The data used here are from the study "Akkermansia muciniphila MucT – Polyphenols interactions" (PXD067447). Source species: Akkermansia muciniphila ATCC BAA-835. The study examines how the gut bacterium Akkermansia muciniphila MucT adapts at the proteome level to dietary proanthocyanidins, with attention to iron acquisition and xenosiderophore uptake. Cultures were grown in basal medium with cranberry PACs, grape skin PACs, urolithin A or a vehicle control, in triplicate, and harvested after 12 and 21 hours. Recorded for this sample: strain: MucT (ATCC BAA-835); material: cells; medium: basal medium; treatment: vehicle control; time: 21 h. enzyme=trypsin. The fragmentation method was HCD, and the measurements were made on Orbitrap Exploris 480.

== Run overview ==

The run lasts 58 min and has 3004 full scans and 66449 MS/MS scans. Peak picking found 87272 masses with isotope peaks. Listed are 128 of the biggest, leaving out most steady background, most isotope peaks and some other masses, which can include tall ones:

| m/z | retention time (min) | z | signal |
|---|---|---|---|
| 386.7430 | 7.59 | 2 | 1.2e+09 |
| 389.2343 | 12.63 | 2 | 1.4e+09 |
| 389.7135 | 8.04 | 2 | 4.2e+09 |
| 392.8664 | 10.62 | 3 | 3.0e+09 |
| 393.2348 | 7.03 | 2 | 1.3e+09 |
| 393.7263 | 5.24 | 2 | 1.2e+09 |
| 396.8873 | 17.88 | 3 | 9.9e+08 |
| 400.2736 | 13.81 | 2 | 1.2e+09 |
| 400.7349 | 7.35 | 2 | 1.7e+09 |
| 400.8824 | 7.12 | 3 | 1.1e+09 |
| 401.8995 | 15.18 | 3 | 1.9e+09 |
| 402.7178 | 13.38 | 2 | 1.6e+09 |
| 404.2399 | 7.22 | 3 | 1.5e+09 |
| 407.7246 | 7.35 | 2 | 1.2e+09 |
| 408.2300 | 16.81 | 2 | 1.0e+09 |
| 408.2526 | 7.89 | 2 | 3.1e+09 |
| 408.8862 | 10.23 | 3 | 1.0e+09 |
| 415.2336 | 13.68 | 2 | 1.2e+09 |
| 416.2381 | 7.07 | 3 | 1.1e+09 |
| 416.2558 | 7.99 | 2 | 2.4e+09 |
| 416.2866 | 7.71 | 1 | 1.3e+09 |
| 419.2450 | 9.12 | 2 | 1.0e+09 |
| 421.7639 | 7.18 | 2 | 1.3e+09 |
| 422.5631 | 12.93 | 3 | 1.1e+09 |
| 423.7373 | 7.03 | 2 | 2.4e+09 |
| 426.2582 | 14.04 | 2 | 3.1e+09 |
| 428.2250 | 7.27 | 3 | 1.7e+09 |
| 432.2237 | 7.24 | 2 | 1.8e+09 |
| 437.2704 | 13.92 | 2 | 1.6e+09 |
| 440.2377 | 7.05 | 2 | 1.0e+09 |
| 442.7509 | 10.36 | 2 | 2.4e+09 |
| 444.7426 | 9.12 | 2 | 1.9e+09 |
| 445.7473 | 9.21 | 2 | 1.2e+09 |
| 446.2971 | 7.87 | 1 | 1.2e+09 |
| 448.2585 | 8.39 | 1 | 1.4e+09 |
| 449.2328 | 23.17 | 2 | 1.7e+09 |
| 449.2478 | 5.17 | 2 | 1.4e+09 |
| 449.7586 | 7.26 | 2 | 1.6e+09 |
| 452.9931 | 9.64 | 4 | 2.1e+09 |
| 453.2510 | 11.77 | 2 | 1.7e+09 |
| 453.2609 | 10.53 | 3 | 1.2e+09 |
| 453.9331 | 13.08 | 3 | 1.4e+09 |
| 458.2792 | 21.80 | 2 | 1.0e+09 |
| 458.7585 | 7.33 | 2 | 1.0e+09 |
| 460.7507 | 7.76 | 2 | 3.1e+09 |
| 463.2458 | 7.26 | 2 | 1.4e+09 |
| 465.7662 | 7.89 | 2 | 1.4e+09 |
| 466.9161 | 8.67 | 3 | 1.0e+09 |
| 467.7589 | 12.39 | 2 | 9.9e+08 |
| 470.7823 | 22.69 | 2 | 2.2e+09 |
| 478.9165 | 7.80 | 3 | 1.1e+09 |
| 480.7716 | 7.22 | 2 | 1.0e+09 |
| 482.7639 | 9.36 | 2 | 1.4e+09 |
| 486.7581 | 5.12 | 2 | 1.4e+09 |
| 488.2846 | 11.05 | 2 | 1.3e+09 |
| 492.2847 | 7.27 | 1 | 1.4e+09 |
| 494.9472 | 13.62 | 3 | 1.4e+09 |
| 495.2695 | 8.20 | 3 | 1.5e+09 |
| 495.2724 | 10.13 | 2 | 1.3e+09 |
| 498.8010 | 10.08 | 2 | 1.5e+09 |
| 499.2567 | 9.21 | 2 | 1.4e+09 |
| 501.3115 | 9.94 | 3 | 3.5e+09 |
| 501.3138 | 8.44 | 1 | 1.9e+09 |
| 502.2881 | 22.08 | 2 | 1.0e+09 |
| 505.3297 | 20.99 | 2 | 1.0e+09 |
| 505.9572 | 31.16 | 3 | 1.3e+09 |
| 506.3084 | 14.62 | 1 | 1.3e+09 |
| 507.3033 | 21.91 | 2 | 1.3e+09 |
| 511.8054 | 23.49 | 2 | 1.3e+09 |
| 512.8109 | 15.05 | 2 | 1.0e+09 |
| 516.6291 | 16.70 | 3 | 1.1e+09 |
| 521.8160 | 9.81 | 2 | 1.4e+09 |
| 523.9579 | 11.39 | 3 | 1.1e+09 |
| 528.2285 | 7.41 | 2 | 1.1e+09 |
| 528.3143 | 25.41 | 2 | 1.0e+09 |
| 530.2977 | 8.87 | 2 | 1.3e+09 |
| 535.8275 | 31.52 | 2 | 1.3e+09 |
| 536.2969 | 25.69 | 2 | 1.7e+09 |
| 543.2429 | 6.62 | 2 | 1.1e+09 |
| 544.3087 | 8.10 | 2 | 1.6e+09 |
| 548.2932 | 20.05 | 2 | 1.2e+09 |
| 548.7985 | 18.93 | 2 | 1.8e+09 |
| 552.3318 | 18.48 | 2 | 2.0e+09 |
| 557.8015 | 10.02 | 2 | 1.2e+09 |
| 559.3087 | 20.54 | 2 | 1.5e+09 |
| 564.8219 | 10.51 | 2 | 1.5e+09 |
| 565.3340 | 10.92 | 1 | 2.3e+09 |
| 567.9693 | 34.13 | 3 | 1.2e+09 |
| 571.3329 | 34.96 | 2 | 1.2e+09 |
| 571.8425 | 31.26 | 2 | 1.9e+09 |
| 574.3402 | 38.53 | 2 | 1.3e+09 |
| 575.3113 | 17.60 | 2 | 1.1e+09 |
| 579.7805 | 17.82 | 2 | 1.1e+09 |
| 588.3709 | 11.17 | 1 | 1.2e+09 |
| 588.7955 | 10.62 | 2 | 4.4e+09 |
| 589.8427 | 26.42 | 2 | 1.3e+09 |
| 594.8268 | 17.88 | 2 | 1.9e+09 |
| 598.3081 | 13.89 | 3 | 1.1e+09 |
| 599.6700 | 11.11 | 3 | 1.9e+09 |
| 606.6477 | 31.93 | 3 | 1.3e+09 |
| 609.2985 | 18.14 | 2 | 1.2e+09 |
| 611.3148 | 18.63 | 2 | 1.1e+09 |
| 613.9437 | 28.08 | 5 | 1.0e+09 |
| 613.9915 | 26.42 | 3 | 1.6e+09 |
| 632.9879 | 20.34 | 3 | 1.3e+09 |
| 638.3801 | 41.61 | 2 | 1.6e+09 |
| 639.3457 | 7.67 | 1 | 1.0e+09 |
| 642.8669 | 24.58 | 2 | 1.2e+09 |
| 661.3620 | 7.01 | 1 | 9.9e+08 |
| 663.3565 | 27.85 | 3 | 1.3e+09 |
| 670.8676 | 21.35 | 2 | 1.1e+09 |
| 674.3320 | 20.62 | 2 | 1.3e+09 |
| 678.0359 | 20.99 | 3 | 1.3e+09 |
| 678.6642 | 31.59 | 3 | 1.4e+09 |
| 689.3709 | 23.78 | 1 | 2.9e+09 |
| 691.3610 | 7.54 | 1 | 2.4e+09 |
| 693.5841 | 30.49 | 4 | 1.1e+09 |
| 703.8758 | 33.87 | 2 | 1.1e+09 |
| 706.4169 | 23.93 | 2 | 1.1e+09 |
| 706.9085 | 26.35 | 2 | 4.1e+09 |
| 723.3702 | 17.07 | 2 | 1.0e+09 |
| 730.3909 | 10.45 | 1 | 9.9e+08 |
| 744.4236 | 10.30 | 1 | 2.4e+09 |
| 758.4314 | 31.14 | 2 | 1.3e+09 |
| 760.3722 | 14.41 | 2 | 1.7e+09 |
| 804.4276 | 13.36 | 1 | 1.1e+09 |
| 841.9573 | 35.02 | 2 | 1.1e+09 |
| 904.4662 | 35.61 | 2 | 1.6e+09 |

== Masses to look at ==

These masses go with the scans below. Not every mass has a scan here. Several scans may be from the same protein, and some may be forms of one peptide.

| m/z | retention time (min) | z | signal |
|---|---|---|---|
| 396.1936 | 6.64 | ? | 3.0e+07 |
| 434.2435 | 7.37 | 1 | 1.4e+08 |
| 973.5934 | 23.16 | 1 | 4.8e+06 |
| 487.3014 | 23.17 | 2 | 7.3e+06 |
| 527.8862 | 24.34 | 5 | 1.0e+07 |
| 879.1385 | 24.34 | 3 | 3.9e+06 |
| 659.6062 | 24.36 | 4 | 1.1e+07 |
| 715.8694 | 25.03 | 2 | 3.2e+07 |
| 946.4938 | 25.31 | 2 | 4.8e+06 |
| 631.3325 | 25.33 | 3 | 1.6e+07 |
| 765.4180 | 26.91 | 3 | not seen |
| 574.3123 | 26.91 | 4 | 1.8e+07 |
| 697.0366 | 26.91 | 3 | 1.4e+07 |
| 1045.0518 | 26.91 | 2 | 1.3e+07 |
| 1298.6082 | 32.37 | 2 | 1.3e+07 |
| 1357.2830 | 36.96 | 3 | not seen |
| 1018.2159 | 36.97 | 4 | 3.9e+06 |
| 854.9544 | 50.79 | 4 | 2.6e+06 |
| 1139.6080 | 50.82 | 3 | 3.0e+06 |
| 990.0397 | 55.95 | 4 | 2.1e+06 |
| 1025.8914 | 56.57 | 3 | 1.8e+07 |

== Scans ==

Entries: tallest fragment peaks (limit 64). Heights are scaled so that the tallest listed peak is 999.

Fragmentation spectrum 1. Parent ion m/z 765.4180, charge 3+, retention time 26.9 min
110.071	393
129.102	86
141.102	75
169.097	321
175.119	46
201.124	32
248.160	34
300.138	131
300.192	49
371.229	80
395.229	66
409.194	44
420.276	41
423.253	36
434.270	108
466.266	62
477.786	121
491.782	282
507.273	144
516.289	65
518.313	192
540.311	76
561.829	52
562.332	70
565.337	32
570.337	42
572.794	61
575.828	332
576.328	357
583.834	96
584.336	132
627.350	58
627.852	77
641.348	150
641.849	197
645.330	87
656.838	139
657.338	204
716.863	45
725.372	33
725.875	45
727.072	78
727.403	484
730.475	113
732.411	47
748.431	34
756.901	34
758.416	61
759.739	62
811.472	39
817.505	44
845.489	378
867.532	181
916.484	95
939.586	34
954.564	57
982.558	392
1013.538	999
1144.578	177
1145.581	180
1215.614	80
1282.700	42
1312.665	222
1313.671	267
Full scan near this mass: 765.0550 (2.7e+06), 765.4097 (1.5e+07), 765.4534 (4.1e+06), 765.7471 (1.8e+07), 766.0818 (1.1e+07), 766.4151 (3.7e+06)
Assignment: DHRPLLLHPAMPASIEINNR - probable
Source protein: DUF4340 domain-containing protein (Amuc_0006, B2UL64)
Fragment assignments:
imm. H: 110.071
int. PA-CO: 141.102
int. PA: 169.097
y1: 175.119
int. SI: 201.124
int. PAM: 300.138
b3: 409.194
b7(2+): 423.253
b8(2+): 491.782
y9(2+): 507.273
y4: 516.289
b9(2+): 540.311
y10(2+): 572.794
b10(2+): 575.828
b10(2+) M+1: 576.328
b11(2+): 641.348
b11(2+) M+1: 641.849
y5: 645.330
y12(2+): 656.838
y12(2+) M+1: 657.338
y13(2+): 725.372
y13(2+) M+1: 725.875
y19(3+): 727.072
b6: 732.411
y6: 758.416
p-NH3(3+): 759.739
y8: 916.484
a8: 954.564
b8: 982.558
y9: 1013.538
y10: 1144.578
y10 M+1: 1145.581
y11: 1215.614
y12: 1312.665
y12 M+1: 1313.671

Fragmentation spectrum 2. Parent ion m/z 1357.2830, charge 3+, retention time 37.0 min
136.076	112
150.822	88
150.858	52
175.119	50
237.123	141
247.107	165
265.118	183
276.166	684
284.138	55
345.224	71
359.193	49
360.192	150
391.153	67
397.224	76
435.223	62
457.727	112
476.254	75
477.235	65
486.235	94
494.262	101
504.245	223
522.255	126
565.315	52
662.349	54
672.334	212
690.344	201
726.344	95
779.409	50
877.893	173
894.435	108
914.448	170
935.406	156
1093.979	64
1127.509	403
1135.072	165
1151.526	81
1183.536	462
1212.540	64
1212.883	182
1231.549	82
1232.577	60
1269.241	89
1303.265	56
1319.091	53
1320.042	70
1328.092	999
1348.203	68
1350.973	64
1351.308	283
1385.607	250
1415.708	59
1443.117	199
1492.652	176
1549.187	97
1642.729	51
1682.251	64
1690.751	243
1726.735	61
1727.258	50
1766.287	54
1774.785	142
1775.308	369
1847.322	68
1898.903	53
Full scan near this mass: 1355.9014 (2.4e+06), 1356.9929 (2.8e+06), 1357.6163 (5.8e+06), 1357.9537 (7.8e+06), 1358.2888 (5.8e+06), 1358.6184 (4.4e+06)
Assignment: YTLGSPAPWLVDDPENKTTDDTTYMQTDFYGRDTR - probable
Source protein: DUF4340 domain-containing protein (Amuc_0006, B2UL64)
Fragment assignments:
imm. Y: 136.076
y1: 175.119
a2: 237.123
b2-H2O: 247.107
b2: 265.118
y2: 276.166
int. PW: 284.138
int. TLGS: 359.193
b3-H2O: 360.192
int. PWL: 397.224
b4: 435.223
y7(2+): 457.727
a5: 494.262
b5-H2O: 504.245
b5: 522.255
int. PAPWL: 565.315
a7: 662.349
b7-H2O: 672.334
b7: 690.344
int. PWLVDD: 726.344
y14(2+): 877.893
y7: 914.448
y15(2+): 935.406
y32(3+): 1231.549
y33(3+): 1269.241
y22-H2O(2+): 1319.091
y22(2+): 1328.092
y23(2+): 1385.607
y24(2+): 1443.117
y25(2+): 1492.652
y26(2+): 1549.187
y28-NH3(2+): 1682.251
y28(2+): 1690.751
y30-NH3(2+): 1766.287
y30(2+): 1774.785

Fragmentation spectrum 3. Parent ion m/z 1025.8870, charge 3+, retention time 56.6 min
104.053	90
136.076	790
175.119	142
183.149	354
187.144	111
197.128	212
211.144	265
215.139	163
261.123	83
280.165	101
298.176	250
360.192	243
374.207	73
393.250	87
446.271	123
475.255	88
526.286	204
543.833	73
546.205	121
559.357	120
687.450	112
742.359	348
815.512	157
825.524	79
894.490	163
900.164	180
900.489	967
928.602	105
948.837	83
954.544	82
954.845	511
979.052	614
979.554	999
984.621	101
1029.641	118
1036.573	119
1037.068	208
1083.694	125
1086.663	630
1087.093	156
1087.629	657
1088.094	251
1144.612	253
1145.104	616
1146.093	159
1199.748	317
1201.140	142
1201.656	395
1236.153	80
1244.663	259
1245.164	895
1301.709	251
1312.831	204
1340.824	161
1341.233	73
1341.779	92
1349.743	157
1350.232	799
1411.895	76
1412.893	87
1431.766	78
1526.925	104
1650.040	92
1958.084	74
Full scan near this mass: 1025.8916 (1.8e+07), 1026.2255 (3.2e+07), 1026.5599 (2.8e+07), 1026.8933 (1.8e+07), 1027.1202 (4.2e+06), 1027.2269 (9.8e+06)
Assignment: ITYPLSLDTDPAMMDVLLGTLQKLTAVR - confident
Source protein: DUF4340 domain-containing protein (Amuc_0006, B2UL64)
Fragment assignments:
imm. M: 104.053
imm. Y: 136.076
y1: 175.119
a2: 187.144
b2-H2O: 197.128
b2: 215.139
int. PLS-H2O: 280.165
int. PLS: 298.176
b3-H2O: 360.192
int. YPL: 374.207
y4: 446.271
b4: 475.255
int. PLSLD: 526.286
y10(2+): 543.833
int. PAMMD: 546.205
y5: 559.357
y6: 687.450
y7: 815.512
y8: 928.602
y18(2+): 979.052
y18(2+) M+1: 979.554
y9: 1029.641
y19(2+): 1036.573
y19(2+) M+1: 1037.068
y10: 1086.663
y20(2+): 1087.093
y21(2+): 1144.612
y21(2+) M+1: 1145.104
y11: 1199.748
y22(2+): 1201.140
y23-NH3(2+): 1236.153
y23(2+): 1244.663
y12: 1312.831
y25(2+): 1349.743
y13: 1411.895
y13 M+1: 1412.893
y14: 1526.925
Probable co-eluting peptide: AMSLPVIGSIVGTVGGVLLIR/2 at m/z 1026.61, with y10 984.621, y11 1083.694, y14 1340.824, y17 1650.040

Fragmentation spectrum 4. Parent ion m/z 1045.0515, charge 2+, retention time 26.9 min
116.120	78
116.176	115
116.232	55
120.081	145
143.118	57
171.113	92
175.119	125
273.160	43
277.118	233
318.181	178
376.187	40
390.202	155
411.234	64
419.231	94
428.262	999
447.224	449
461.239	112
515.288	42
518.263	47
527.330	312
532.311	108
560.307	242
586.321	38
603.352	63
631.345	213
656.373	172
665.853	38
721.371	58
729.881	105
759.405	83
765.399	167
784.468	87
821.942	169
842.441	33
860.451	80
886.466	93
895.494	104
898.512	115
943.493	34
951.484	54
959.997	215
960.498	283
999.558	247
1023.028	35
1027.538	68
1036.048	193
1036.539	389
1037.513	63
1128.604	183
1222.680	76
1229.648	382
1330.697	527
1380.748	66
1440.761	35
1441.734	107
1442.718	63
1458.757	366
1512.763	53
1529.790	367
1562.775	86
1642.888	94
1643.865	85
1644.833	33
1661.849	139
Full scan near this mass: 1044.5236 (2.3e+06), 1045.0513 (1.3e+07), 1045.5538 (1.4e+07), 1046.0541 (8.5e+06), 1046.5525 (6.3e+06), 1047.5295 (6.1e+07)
Assignment: AVFELAQTTETNKEVPGVR - confident
Source protein: DUF4340 domain-containing protein (Amuc_0006, B2UL64)
Fragment assignments:
imm. F: 120.081
a2: 143.118
b2: 171.113
y1: 175.119
int. FE: 277.118
b3: 318.181
int. VFE: 376.187
int. FEL: 390.202
y4-NH3: 411.234
a4: 419.231
y4: 428.262
b4: 447.224
int. FELA: 461.239
y5: 527.330
a5: 532.311
b5: 560.307
a6: 603.352
b6: 631.345
y6: 656.373
y12(2+): 665.853
y13-NH3(2+): 721.371
y13(2+): 729.881
b7: 759.405
y14(2+): 765.399
y7: 784.468
y15(2+): 821.942
b8-H2O: 842.441
b8: 860.451
y16(2+): 886.466
y8: 898.512
b9-H2O: 943.493
y17-NH3(2+): 951.484
y17(2+): 959.997
y17(2+) M+1: 960.498
y9: 999.558
p-H2O(2+): 1036.048
p-NH3(2+): 1036.539
y10: 1128.604
y11: 1229.648
y12: 1330.697
y13-NH3: 1441.734
y13: 1458.757
y14-NH3: 1512.763
y14: 1529.790
b14: 1562.775
y15: 1642.888
b15: 1661.849

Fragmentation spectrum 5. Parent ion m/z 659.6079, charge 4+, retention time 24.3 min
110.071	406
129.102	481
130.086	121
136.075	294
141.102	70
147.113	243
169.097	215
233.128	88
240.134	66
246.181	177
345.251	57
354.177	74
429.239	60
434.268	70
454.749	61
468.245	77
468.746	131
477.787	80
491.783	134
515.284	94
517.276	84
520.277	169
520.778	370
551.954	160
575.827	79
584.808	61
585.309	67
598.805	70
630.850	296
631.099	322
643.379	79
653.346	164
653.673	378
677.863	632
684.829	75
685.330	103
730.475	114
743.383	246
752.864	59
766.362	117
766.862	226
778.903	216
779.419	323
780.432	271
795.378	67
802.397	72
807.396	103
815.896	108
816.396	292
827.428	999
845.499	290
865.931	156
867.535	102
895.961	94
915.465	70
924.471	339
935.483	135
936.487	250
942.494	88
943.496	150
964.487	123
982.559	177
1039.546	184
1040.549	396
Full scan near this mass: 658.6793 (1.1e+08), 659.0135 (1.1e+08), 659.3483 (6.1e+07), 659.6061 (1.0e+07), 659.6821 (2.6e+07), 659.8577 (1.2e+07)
Against scan 1, this peptide measures about 341.17 Da heavier. The peaks in common include scan 1's b8, b8(2+) and b10(2+). Shifted by that mass, divided by the ion's charge: that scan's y9(2+) to 677.863 (y12(2+) here), y10(2+) to 743.383 (y13(2+) here), y12(2+) to 827.428 (y15(2+) here), y13(2+) to 895.961 (y16(2+) here).
Assignment: DHRPLLLHPAMPASIEINNRGQR - probable
Source protein: DUF4340 domain-containing protein (Amuc_0006, B2UL64)
Fragment assignments:
imm. H: 110.071
y7(2+): 429.239
b8(2+): 491.783
y15(3+): 551.954
b10(2+): 575.827
y10-H2O(2+): 584.808
y10-NH3(2+): 585.309
y22(4+): 630.850
y22(4+) M+1: 631.099
y12(2+): 677.863
y13(2+): 743.383
y14(2+): 778.903
y15(2+): 827.428
b7: 845.499
y16(2+): 895.961
y17-H2O(2+): 943.496
b8: 982.559
Probable co-eluting peptide: KGSLEKYEPYGDYVVVK/3 at m/z 658.68, with y1 147.113, y2 246.181, y3 345.251, b5 515.284, b6 643.379, b8 935.483, y8 942.494, y9 1039.546

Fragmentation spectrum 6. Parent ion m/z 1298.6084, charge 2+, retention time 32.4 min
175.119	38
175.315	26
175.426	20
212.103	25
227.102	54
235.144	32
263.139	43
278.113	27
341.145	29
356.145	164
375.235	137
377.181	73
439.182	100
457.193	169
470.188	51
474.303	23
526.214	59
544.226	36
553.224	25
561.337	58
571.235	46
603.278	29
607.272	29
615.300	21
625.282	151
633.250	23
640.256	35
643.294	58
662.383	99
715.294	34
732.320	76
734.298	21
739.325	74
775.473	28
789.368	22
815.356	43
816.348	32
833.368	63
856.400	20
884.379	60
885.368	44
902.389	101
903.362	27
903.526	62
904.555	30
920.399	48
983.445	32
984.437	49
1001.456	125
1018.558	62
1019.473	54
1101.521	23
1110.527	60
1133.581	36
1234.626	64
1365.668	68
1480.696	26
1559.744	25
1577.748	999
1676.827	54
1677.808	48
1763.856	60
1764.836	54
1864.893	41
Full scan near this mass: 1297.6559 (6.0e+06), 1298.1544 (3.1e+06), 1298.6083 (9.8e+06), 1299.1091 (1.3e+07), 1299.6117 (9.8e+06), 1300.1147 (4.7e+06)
Assignment: VYNPEETSVPDMTDDQITSVSIR - confident
Source protein: DUF4340 domain-containing protein (Amuc_0006, B2UL64)
Fragment assignments:
y1: 175.119
int. NP: 212.103
int. PE: 227.102
a2: 235.144
b2: 263.139
int. YN: 278.113
int. NPE: 341.145
int. PEE: 356.145
y3: 375.235
b3: 377.181
int. PEET: 457.193
int. NPEE: 470.188
y4: 474.303
int. PEETS: 544.226
y5: 561.337
b5: 603.278
int. PEETSV: 643.294
y6: 662.383
b6-NH3: 715.294
b6: 732.320
y7: 775.473
b7-H2O: 815.356
b7-NH3: 816.348
b7: 833.368
b8-H2O: 902.389
y8: 903.526
b8: 920.399
b9-H2O: 1001.456
y9: 1018.558
b9: 1019.473
y20-H2O(2+): 1101.521
y20(2+): 1110.527
y10: 1133.581
y11: 1234.626
y12: 1365.668
y13: 1480.696
y14-H2O: 1559.744
y14: 1577.748
y15: 1676.827
y16: 1763.856
y17: 1864.893

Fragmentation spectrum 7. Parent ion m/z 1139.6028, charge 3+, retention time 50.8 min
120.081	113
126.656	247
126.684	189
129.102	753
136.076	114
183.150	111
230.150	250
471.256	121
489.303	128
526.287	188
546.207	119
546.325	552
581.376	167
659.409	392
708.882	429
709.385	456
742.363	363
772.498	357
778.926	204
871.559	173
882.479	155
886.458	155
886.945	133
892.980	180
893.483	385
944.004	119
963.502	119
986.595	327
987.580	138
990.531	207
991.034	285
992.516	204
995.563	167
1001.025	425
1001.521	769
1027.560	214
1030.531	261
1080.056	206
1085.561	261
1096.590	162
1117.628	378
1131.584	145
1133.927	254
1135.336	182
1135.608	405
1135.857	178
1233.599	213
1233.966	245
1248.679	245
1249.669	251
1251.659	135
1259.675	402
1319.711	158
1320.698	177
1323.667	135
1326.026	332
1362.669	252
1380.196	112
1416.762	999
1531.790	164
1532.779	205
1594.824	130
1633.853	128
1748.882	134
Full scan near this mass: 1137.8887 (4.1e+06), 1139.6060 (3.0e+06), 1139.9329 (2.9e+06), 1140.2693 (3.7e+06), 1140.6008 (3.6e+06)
Assignment: KTPGSPWKITYPLSLDTDPAMMDVLLGTLQK - confident
Source protein: DUF4340 domain-containing protein (Amuc_0006, B2UL64)
Fragment assignments:
y1-H2O: 129.102
imm. Y: 136.076
b2: 230.150
b5: 471.256
y4: 489.303
int. PLSLD: 526.287
int. PAMMD: 546.207
y5: 546.325
y6: 659.409
y13(2+): 708.882
y13(2+) M+1: 709.385
y7: 772.498
b14(2+): 778.926
y8: 871.559
b8: 882.479
b16(2+): 892.980
y9: 986.595
b18-NH3(2+): 992.516
b9: 995.563
b18(2+): 1001.025
b18(2+) M+1: 1001.521
y10: 1117.628
p-NH3(3+): 1133.927
y11: 1248.679
b11: 1259.675
y12: 1319.711
y13: 1416.762
y14: 1531.790

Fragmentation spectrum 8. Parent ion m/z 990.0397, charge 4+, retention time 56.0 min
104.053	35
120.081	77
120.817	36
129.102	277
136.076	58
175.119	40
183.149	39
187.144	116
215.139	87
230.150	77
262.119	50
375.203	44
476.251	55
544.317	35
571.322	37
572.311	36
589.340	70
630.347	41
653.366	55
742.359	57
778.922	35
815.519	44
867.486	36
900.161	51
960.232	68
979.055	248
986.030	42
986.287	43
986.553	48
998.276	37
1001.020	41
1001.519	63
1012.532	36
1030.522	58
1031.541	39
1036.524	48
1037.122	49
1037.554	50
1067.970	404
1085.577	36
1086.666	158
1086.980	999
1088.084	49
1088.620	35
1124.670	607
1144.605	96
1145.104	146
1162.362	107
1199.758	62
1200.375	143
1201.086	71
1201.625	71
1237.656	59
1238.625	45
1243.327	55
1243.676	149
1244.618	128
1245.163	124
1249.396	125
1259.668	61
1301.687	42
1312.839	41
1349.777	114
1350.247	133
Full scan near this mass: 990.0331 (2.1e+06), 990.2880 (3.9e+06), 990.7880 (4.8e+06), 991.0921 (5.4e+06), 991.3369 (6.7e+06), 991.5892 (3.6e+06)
Against scan 7, this peptide measures about 540.34 Da heavier. The peaks in common include that scan's b2, b11, b14(2+) and b18(2+). Shifted by that mass, divided by the ion's charge: that scan's y5 to 1086.666 (y10 here), y6 to 1199.758 (y11 here), y7 to 1312.839 (y12 here), y13(2+) to 979.055 (y18(2+) here).
Assignment: KTPGSPWKITYPLSLDTDPAMMDVLLGTLQKLTAVR - probable
Source protein: DUF4340 domain-containing protein (Amuc_0006, B2UL64)
Fragment assignments:
imm. M: 104.053
imm. Y: 136.076
y1: 175.119
b2: 230.150
b11(2+): 630.347
b14(2+): 778.922
y7: 815.519
y25(3+): 900.161
y18(2+): 979.055
b18(2+): 1001.020
b18(2+) M+1: 1001.519
y10: 1086.666
y21(2+): 1144.605
y21(2+) M+1: 1145.104
y11: 1199.758
y34(3+): 1243.327
b11: 1259.668
y12: 1312.839

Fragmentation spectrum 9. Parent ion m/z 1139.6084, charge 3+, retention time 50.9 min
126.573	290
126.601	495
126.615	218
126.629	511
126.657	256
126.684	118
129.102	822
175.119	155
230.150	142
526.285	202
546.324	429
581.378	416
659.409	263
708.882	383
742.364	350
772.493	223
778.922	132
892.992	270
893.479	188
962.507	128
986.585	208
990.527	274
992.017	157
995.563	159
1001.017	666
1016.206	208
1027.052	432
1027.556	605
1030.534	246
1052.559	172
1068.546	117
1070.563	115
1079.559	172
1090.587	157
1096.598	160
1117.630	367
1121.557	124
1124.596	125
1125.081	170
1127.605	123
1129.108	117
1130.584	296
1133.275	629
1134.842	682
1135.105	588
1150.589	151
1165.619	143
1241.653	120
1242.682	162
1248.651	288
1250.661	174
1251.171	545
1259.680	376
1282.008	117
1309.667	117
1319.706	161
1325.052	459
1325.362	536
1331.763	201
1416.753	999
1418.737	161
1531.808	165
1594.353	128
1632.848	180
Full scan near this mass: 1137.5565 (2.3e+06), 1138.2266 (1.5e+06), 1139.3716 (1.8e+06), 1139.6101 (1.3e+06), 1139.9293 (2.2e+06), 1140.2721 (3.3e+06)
Same precursor as scan 7 and at about the same time. Shared peaks include that scan's y7, y9, y10, y11, y12, y13, y13(2+) and y14.
Assignment: KTPGSPWKITYPLSLDTDPAMMDVLLGTLQK - probable
Source protein: DUF4340 domain-containing protein (Amuc_0006, B2UL64)
Fragment assignments:
y1-H2O: 129.102
b2: 230.150
int. PLSLD: 526.285
y5: 546.324
y6: 659.409
y13(2+): 708.882
y7: 772.493
b14(2+): 778.922
b16(2+): 892.992
y9: 986.585
b18-H2O(2+): 992.017
b9: 995.563
b18(2+): 1001.017
y20-H2O(2+): 1070.563
y20(2+): 1079.559
b10: 1096.598
y10: 1117.630
b21(2+): 1150.589
b11-H2O: 1241.653
y11: 1248.651
b11: 1259.680
y12: 1319.706
y13: 1416.753
y14: 1531.808
y29(2+): 1594.353
y15: 1632.848

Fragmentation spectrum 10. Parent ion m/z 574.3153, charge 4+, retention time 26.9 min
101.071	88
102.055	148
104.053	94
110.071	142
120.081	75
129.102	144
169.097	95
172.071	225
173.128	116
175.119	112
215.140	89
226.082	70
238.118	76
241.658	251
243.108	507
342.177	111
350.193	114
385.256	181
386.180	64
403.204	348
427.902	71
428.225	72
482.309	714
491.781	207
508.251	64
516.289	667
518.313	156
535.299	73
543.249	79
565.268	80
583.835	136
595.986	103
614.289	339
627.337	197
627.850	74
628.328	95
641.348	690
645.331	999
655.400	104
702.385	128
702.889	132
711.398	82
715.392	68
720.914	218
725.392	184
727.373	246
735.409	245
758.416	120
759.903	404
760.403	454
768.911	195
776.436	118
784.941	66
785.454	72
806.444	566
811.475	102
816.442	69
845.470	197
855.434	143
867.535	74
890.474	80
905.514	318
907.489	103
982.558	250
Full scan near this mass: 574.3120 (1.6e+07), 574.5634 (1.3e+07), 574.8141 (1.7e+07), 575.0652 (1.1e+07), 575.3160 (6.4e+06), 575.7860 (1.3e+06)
The same neutral mass as scan 1, at another charge and at about the same time. The peaks in common include that scan's b8, b8(2+), b11(2+), y1, y4, y5 and y6.
Assignment: DHRPLLLHPAMPASIEINNR - probable
Source protein: DUF4340 domain-containing protein (Amuc_0006, B2UL64)
Fragment assignments:
imm. E: 102.055
imm. M: 104.053
imm. H: 110.071
int. PA: 169.097
y1: 175.119
int. INN: 342.177
y3-NH3: 386.180
y3: 403.204
b11(3+): 427.902
b8(2+): 491.781
y4: 516.289
b11(2+): 641.348
y5: 645.331
b6-NH3: 715.392
b13(2+): 725.392
y6: 758.416
b14-H2O(2+): 759.903
b14-H2O(2+) M+1: 760.403
b14(2+): 768.911
b15-H2O(2+): 816.442
b8: 982.558
Probable co-eluting peptide: AGREEALQMLEKKDTLPPIR/4 at m/z 574.57, with y3 385.256, y4 482.309, b5 543.249, b6 614.289, b7 727.373, b8 855.434

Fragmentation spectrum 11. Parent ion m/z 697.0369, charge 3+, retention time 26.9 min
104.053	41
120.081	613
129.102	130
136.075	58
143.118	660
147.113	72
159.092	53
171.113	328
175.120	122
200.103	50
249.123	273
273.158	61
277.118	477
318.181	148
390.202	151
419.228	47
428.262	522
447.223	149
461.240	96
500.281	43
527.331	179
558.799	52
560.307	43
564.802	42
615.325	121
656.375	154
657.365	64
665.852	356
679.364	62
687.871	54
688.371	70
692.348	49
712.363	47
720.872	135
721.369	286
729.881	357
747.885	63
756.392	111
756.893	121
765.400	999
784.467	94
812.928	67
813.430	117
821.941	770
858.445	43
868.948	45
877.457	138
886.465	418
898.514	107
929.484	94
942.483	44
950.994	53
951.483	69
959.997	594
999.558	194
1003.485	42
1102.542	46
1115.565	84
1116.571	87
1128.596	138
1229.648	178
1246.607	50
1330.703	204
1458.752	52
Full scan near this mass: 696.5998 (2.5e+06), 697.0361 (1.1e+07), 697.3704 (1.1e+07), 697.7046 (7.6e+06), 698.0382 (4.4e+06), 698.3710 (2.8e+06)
Same neutral mass as scan 4, in a different charge state and at about the same time. Recurring here: that scan's y12, y12(2+), y13, y13(2+), y14(2+), y15(2+), y16(2+) and y17(2+).
Assignment: AVFELAQTTETNKEVPGVR - confident
Source protein: DUF4340 domain-containing protein (Amuc_0006, B2UL64)
Fragment assignments:
imm. F: 120.081
a2: 143.118
b2: 171.113
y1: 175.120
int. AQ: 200.103
int. FE-CO: 249.123
int. FE: 277.118
b3: 318.181
int. FEL: 390.202
a4: 419.228
y4: 428.262
b4: 447.223
int. FELA: 461.240
y9(2+): 500.281
y5: 527.331
b5: 560.307
y10(2+): 564.802
y11(2+): 615.325
y6: 656.375
y12(2+): 665.852
y13-H2O(2+): 720.872
y13-NH3(2+): 721.369
y13(2+): 729.881
y14-H2O(2+): 756.392
y14-NH3(2+): 756.893
y14(2+): 765.400
y7: 784.467
y15-H2O(2+): 812.928
y15-NH3(2+): 813.430
y15(2+): 821.941
y16-H2O(2+): 877.457
y16(2+): 886.465
y8: 898.514
y17-H2O(2+): 950.994
y17-NH3(2+): 951.483
y17(2+): 959.997
y9: 999.558
y10: 1128.596
y11: 1229.648
y12: 1330.703
y13: 1458.752

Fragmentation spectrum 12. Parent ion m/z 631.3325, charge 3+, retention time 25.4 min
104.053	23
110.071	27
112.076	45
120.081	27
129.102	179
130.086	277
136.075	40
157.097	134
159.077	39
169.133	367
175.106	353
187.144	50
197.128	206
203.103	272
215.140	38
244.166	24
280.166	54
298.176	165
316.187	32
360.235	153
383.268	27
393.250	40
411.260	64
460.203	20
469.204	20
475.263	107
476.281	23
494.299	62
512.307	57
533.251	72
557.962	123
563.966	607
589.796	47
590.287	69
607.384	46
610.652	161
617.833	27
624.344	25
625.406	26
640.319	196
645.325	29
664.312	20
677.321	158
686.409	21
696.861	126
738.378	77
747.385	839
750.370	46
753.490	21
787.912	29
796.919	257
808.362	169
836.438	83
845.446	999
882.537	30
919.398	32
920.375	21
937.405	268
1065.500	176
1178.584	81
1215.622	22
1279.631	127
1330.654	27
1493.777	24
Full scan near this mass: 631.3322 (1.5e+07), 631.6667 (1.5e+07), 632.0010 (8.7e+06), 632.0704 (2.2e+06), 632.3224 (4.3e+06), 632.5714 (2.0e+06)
Assignment: TTPVTITLKEMSDDGKR - confident
Source protein: DUF4340 domain-containing protein (Amuc_0006, B2UL64)
Fragment assignments:
imm. M: 104.053
int. PV-CO: 169.133
a2: 175.106
int. TI-CO: 187.144
int. PV: 197.128
b2: 203.103
int. TI: 215.140
int. TPV-H2O: 280.166
int. TPV: 298.176
int. TIT: 316.187
y3: 360.235
int. PVTI: 411.260
y8-H2O(2+): 460.203
y8(2+): 469.204
y4: 475.263
int. PVTIT: 512.307
y9(2+): 533.251
y15(3+): 563.966
y10(2+): 589.796
y5: 590.287
y11(2+): 640.319
y6: 677.321
y12(2+): 696.861
y13-H2O(2+): 738.378
y13(2+): 747.385
y14-H2O(2+): 787.912
y14(2+): 796.919
y7: 808.362
y15-H2O(2+): 836.438
y15(2+): 845.446
y8-H2O: 919.398
y8-NH3: 920.375
y8: 937.405
y9: 1065.500
y10: 1178.584
y11: 1279.631

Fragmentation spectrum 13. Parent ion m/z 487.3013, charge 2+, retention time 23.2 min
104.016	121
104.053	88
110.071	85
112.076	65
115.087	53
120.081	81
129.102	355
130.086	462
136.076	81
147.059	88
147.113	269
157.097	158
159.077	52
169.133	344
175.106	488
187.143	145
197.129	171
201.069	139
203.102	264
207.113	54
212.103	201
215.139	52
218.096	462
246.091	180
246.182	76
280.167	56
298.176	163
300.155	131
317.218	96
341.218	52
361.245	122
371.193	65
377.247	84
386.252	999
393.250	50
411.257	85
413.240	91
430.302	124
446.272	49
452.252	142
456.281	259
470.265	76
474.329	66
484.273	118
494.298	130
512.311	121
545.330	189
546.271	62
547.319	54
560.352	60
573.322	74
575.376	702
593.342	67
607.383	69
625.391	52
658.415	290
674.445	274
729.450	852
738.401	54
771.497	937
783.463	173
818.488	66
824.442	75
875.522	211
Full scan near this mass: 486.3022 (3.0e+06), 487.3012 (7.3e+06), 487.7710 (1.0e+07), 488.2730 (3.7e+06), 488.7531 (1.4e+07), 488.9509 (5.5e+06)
Against scan 12, the neutral mass is about 918.39 Da lighter. Recurring here: scan 12's b2. Moved by the same mass, divided by the ion's charge: scan 12's y9 to 147.113 (y1 here), y11 to 361.245 (y3 here), y15(2+) to 386.252 (y7(2+) here).
Assignment: TTPVTITLK - confident
Source protein: DUF4340 domain-containing protein (Amuc_0006, B2UL64)
Fragment assignments:
y1-H2O: 129.102
y1-NH3: 130.086
y1: 147.113
int. PV-CO: 169.133
a2: 175.106
int. TI-CO: 187.143
int. PV: 197.129
b2: 203.102
int. TI: 215.139
int. TPV-H2O: 280.167
int. TPV: 298.176
b3: 300.155
y3: 361.245
y7-H2O(2+): 377.247
y7(2+): 386.252
int. PVTI: 411.257
y4: 474.329
int. PVTIT: 512.311
y5: 575.376
int. PVTITL: 625.391
y6: 674.445
y7: 771.497

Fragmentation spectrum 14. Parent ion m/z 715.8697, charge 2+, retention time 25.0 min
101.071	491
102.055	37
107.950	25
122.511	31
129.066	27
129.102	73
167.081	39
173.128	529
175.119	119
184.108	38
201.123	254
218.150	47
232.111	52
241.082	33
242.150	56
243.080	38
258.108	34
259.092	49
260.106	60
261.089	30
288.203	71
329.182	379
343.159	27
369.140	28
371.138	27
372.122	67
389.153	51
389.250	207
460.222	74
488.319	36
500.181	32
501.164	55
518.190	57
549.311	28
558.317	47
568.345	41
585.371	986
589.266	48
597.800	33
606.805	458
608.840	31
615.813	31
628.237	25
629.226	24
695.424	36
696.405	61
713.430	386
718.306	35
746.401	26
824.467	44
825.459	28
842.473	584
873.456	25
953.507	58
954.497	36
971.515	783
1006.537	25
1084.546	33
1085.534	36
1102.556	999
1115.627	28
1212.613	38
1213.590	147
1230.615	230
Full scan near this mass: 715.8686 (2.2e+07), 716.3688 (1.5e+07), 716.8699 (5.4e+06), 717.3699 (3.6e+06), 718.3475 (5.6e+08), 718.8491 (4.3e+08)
Assignment: SLQMEEQPVTLR - confident
Source protein: DUF4340 domain-containing protein (Amuc_0006, B2UL64)
Fragment assignments:
imm. Q: 101.071
imm. E: 102.055
a2: 173.128
y1: 175.119
b2: 201.123
int. QM-CO: 232.111
int. EE-H2O: 241.082
int. LQ: 242.150
int. ME-H2O: 243.080
int. EQ: 258.108
int. EE: 259.092
int. QM: 260.106
int. ME: 261.089
y2: 288.203
b3: 329.182
y3: 389.250
b4: 460.222
y4: 488.319
int. QMEE: 518.190
y5-NH3: 568.345
y5: 585.371
b5: 589.266
y10-H2O(2+): 606.805
y10(2+): 615.813
y6-H2O: 695.424
y6-NH3: 696.405
y6: 713.430
b6: 718.306
y7-H2O: 824.467
y7: 842.473
y8-H2O: 953.507
y8-NH3: 954.497
y8: 971.515
y9-H2O: 1084.546
y9-NH3: 1085.534
y9: 1102.556
y10-H2O: 1212.613
y10-NH3: 1213.590
y10: 1230.615

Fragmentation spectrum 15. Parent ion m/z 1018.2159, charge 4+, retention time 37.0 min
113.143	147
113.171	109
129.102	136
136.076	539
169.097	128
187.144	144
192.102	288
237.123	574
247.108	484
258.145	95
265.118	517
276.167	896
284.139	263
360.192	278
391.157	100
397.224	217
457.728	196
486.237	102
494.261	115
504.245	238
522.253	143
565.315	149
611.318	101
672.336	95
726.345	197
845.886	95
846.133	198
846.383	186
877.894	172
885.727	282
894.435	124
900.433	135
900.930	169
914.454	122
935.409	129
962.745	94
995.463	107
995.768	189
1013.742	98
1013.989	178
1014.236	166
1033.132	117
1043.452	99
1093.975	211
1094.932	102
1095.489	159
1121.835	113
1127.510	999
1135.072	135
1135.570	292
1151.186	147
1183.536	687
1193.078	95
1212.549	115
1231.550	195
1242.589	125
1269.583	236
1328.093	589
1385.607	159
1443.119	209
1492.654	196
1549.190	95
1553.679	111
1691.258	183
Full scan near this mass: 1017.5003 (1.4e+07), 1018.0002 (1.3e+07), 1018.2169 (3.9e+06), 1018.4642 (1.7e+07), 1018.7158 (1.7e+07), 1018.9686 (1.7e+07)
Same neutral mass as scan 2, at another charge and at about the same time. Shared peaks include that scan's y14(2+), y15(2+), y22(2+), y23(2+), y24(2+), y25(2+), y26(2+) and y32(3+).
Assignment: YTLGSPAPWLVDDPENKTTDDTTYMQTDFYGRDTR - confident
Source protein: DUF4340 domain-containing protein (Amuc_0006, B2UL64)
Fragment assignments:
imm. Y: 136.076
int. PA: 169.097
a2: 237.123
b2-H2O: 247.108
int. LGS: 258.145
b2: 265.118
y2: 276.167
int. PW: 284.139
b3-H2O: 360.192
int. PWL: 397.224
y7(2+): 457.728
a5: 494.261
b5-H2O: 504.245
b5: 522.253
int. PAPWL: 565.315
int. PWLVD: 611.318
b7-H2O: 672.336
int. PWLVDD: 726.345
y14(2+): 877.894
y22(3+): 885.727
y7: 914.454
y15(2+): 935.409
y26(3+): 1033.132
y17(2+): 1043.452
y18(2+): 1093.975
y28(3+): 1127.510
y29(3+): 1151.186
y30(3+): 1183.536
y31(3+): 1212.549
y32(3+): 1231.550
y22(2+): 1328.093
y23(2+): 1385.607
y24(2+): 1443.119
y25(2+): 1492.654
y26(2+): 1549.190

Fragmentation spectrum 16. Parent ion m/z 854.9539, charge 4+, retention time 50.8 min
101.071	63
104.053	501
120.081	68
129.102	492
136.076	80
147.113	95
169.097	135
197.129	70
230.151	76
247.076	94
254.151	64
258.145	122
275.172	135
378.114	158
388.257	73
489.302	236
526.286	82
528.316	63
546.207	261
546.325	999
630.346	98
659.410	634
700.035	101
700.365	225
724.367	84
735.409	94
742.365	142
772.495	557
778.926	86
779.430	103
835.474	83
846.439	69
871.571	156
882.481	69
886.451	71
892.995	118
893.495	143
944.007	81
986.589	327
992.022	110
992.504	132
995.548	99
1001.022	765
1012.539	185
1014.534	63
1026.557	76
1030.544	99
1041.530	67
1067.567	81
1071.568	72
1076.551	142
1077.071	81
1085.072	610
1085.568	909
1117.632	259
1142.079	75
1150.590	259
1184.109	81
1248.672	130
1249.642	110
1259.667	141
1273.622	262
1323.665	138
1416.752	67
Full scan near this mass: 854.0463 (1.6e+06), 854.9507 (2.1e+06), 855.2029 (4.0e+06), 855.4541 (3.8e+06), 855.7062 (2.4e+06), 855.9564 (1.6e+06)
Same neutral mass as scan 7, in a different charge state and at about the same time. Recurring here: scan 7's y5, y6, y7, y8, y9, y10, y11 and y13.
Assignment: KTPGSPWKITYPLSLDTDPAMMDVLLGTLQK - confident
Source protein: DUF4340 domain-containing protein (Amuc_0006, B2UL64)
Fragment assignments:
imm. Q: 101.071
imm. M: 104.053
y1-H2O: 129.102
imm. Y: 136.076
y1: 147.113
int. PA: 169.097
b2: 230.151
int. MD: 247.076
y2-NH3: 258.145
y2: 275.172
int. MMD: 378.114
y3: 388.257
y4: 489.302
int. PLSLD: 526.286
y5-H2O: 528.316
int. PAMMD: 546.207
y5: 546.325
b11(2+): 630.346
y6: 659.410
b19(3+): 700.035
y13-NH3(2+): 700.365
b13(2+): 735.409
y7: 772.495
b14(2+): 778.926
b14(2+) M+1: 779.430
b15(2+): 835.474
y8: 871.571
b8: 882.481
b16(2+): 892.995
b16(2+) M+1: 893.495
y9: 986.589
b18-H2O(2+): 992.022
b18-NH3(2+): 992.504
b18(2+): 1001.022
b20-NH3(2+): 1076.551
b20(2+): 1085.072
b20(2+) M+1: 1085.568
y10: 1117.632
b21-NH3(2+): 1142.079
b21(2+): 1150.590
y11: 1248.672
b11: 1259.667
b23(2+): 1273.622
y13: 1416.752

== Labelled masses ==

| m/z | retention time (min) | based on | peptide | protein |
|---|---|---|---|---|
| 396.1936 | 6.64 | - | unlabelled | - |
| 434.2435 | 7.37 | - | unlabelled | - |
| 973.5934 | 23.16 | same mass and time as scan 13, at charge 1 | TTPVTITLK | DUF4340 domain-containing protein (B2UL64) |
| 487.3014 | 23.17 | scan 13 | TTPVTITLK | DUF4340 domain-containing protein (B2UL64) |
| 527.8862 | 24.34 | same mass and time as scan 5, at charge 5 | DHRPLLLHPAMPASIEINNRGQR | DUF4340 domain-containing protein (B2UL64) |
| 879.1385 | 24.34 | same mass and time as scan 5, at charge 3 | DHRPLLLHPAMPASIEINNRGQR | DUF4340 domain-containing protein (B2UL64) |
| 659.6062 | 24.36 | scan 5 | DHRPLLLHPAMPASIEINNRGQR | DUF4340 domain-containing protein (B2UL64) |
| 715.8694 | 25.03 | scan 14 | SLQMEEQPVTLR | DUF4340 domain-containing protein (B2UL64) |
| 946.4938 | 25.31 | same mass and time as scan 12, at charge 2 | TTPVTITLKEMSDDGKR | DUF4340 domain-containing protein (B2UL64) |
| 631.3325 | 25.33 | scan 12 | TTPVTITLKEMSDDGKR | DUF4340 domain-containing protein (B2UL64) |
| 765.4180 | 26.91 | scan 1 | DHRPLLLHPAMPASIEINNR | DUF4340 domain-containing protein (B2UL64) |
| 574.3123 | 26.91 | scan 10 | DHRPLLLHPAMPASIEINNR | DUF4340 domain-containing protein (B2UL64) |
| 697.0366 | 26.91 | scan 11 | AVFELAQTTETNKEVPGVR | DUF4340 domain-containing protein (B2UL64) |
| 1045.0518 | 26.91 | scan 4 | AVFELAQTTETNKEVPGVR | DUF4340 domain-containing protein (B2UL64) |
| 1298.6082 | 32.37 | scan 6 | VYNPEETSVPDMTDDQITSVSIR | DUF4340 domain-containing protein (B2UL64) |
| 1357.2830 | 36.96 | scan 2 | YTLGSPAPWLVDDPENKTTDDTTYMQTDFYGRDTR | DUF4340 domain-containing protein (B2UL64) |
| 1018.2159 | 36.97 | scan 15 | YTLGSPAPWLVDDPENKTTDDTTYMQTDFYGRDTR | DUF4340 domain-containing protein (B2UL64) |
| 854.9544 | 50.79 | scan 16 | KTPGSPWKITYPLSLDTDPAMMDVLLGTLQK | DUF4340 domain-containing protein (B2UL64) |
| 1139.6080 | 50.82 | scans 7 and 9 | KTPGSPWKITYPLSLDTDPAMMDVLLGTLQK | DUF4340 domain-containing protein (B2UL64) |
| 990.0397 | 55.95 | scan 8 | KTPGSPWKITYPLSLDTDPAMMDVLLGTLQKLTAVR | DUF4340 domain-containing protein (B2UL64) |
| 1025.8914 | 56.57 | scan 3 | ITYPLSLDTDPAMMDVLLGTLQKLTAVR | DUF4340 domain-containing protein (B2UL64) |

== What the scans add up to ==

- Scans 1, 2, 3, 4, 5, 6, 7, 8, 9, 10, 11, 12, 13, 14, 15 and 16: 11 peptides of DUF4340 domain-containing protein (Amuc_0006, B2UL64). These scans cover residues 125-141, 148-182, 203-225, 231-289, 301-312 and 335-353 of its 684 residues.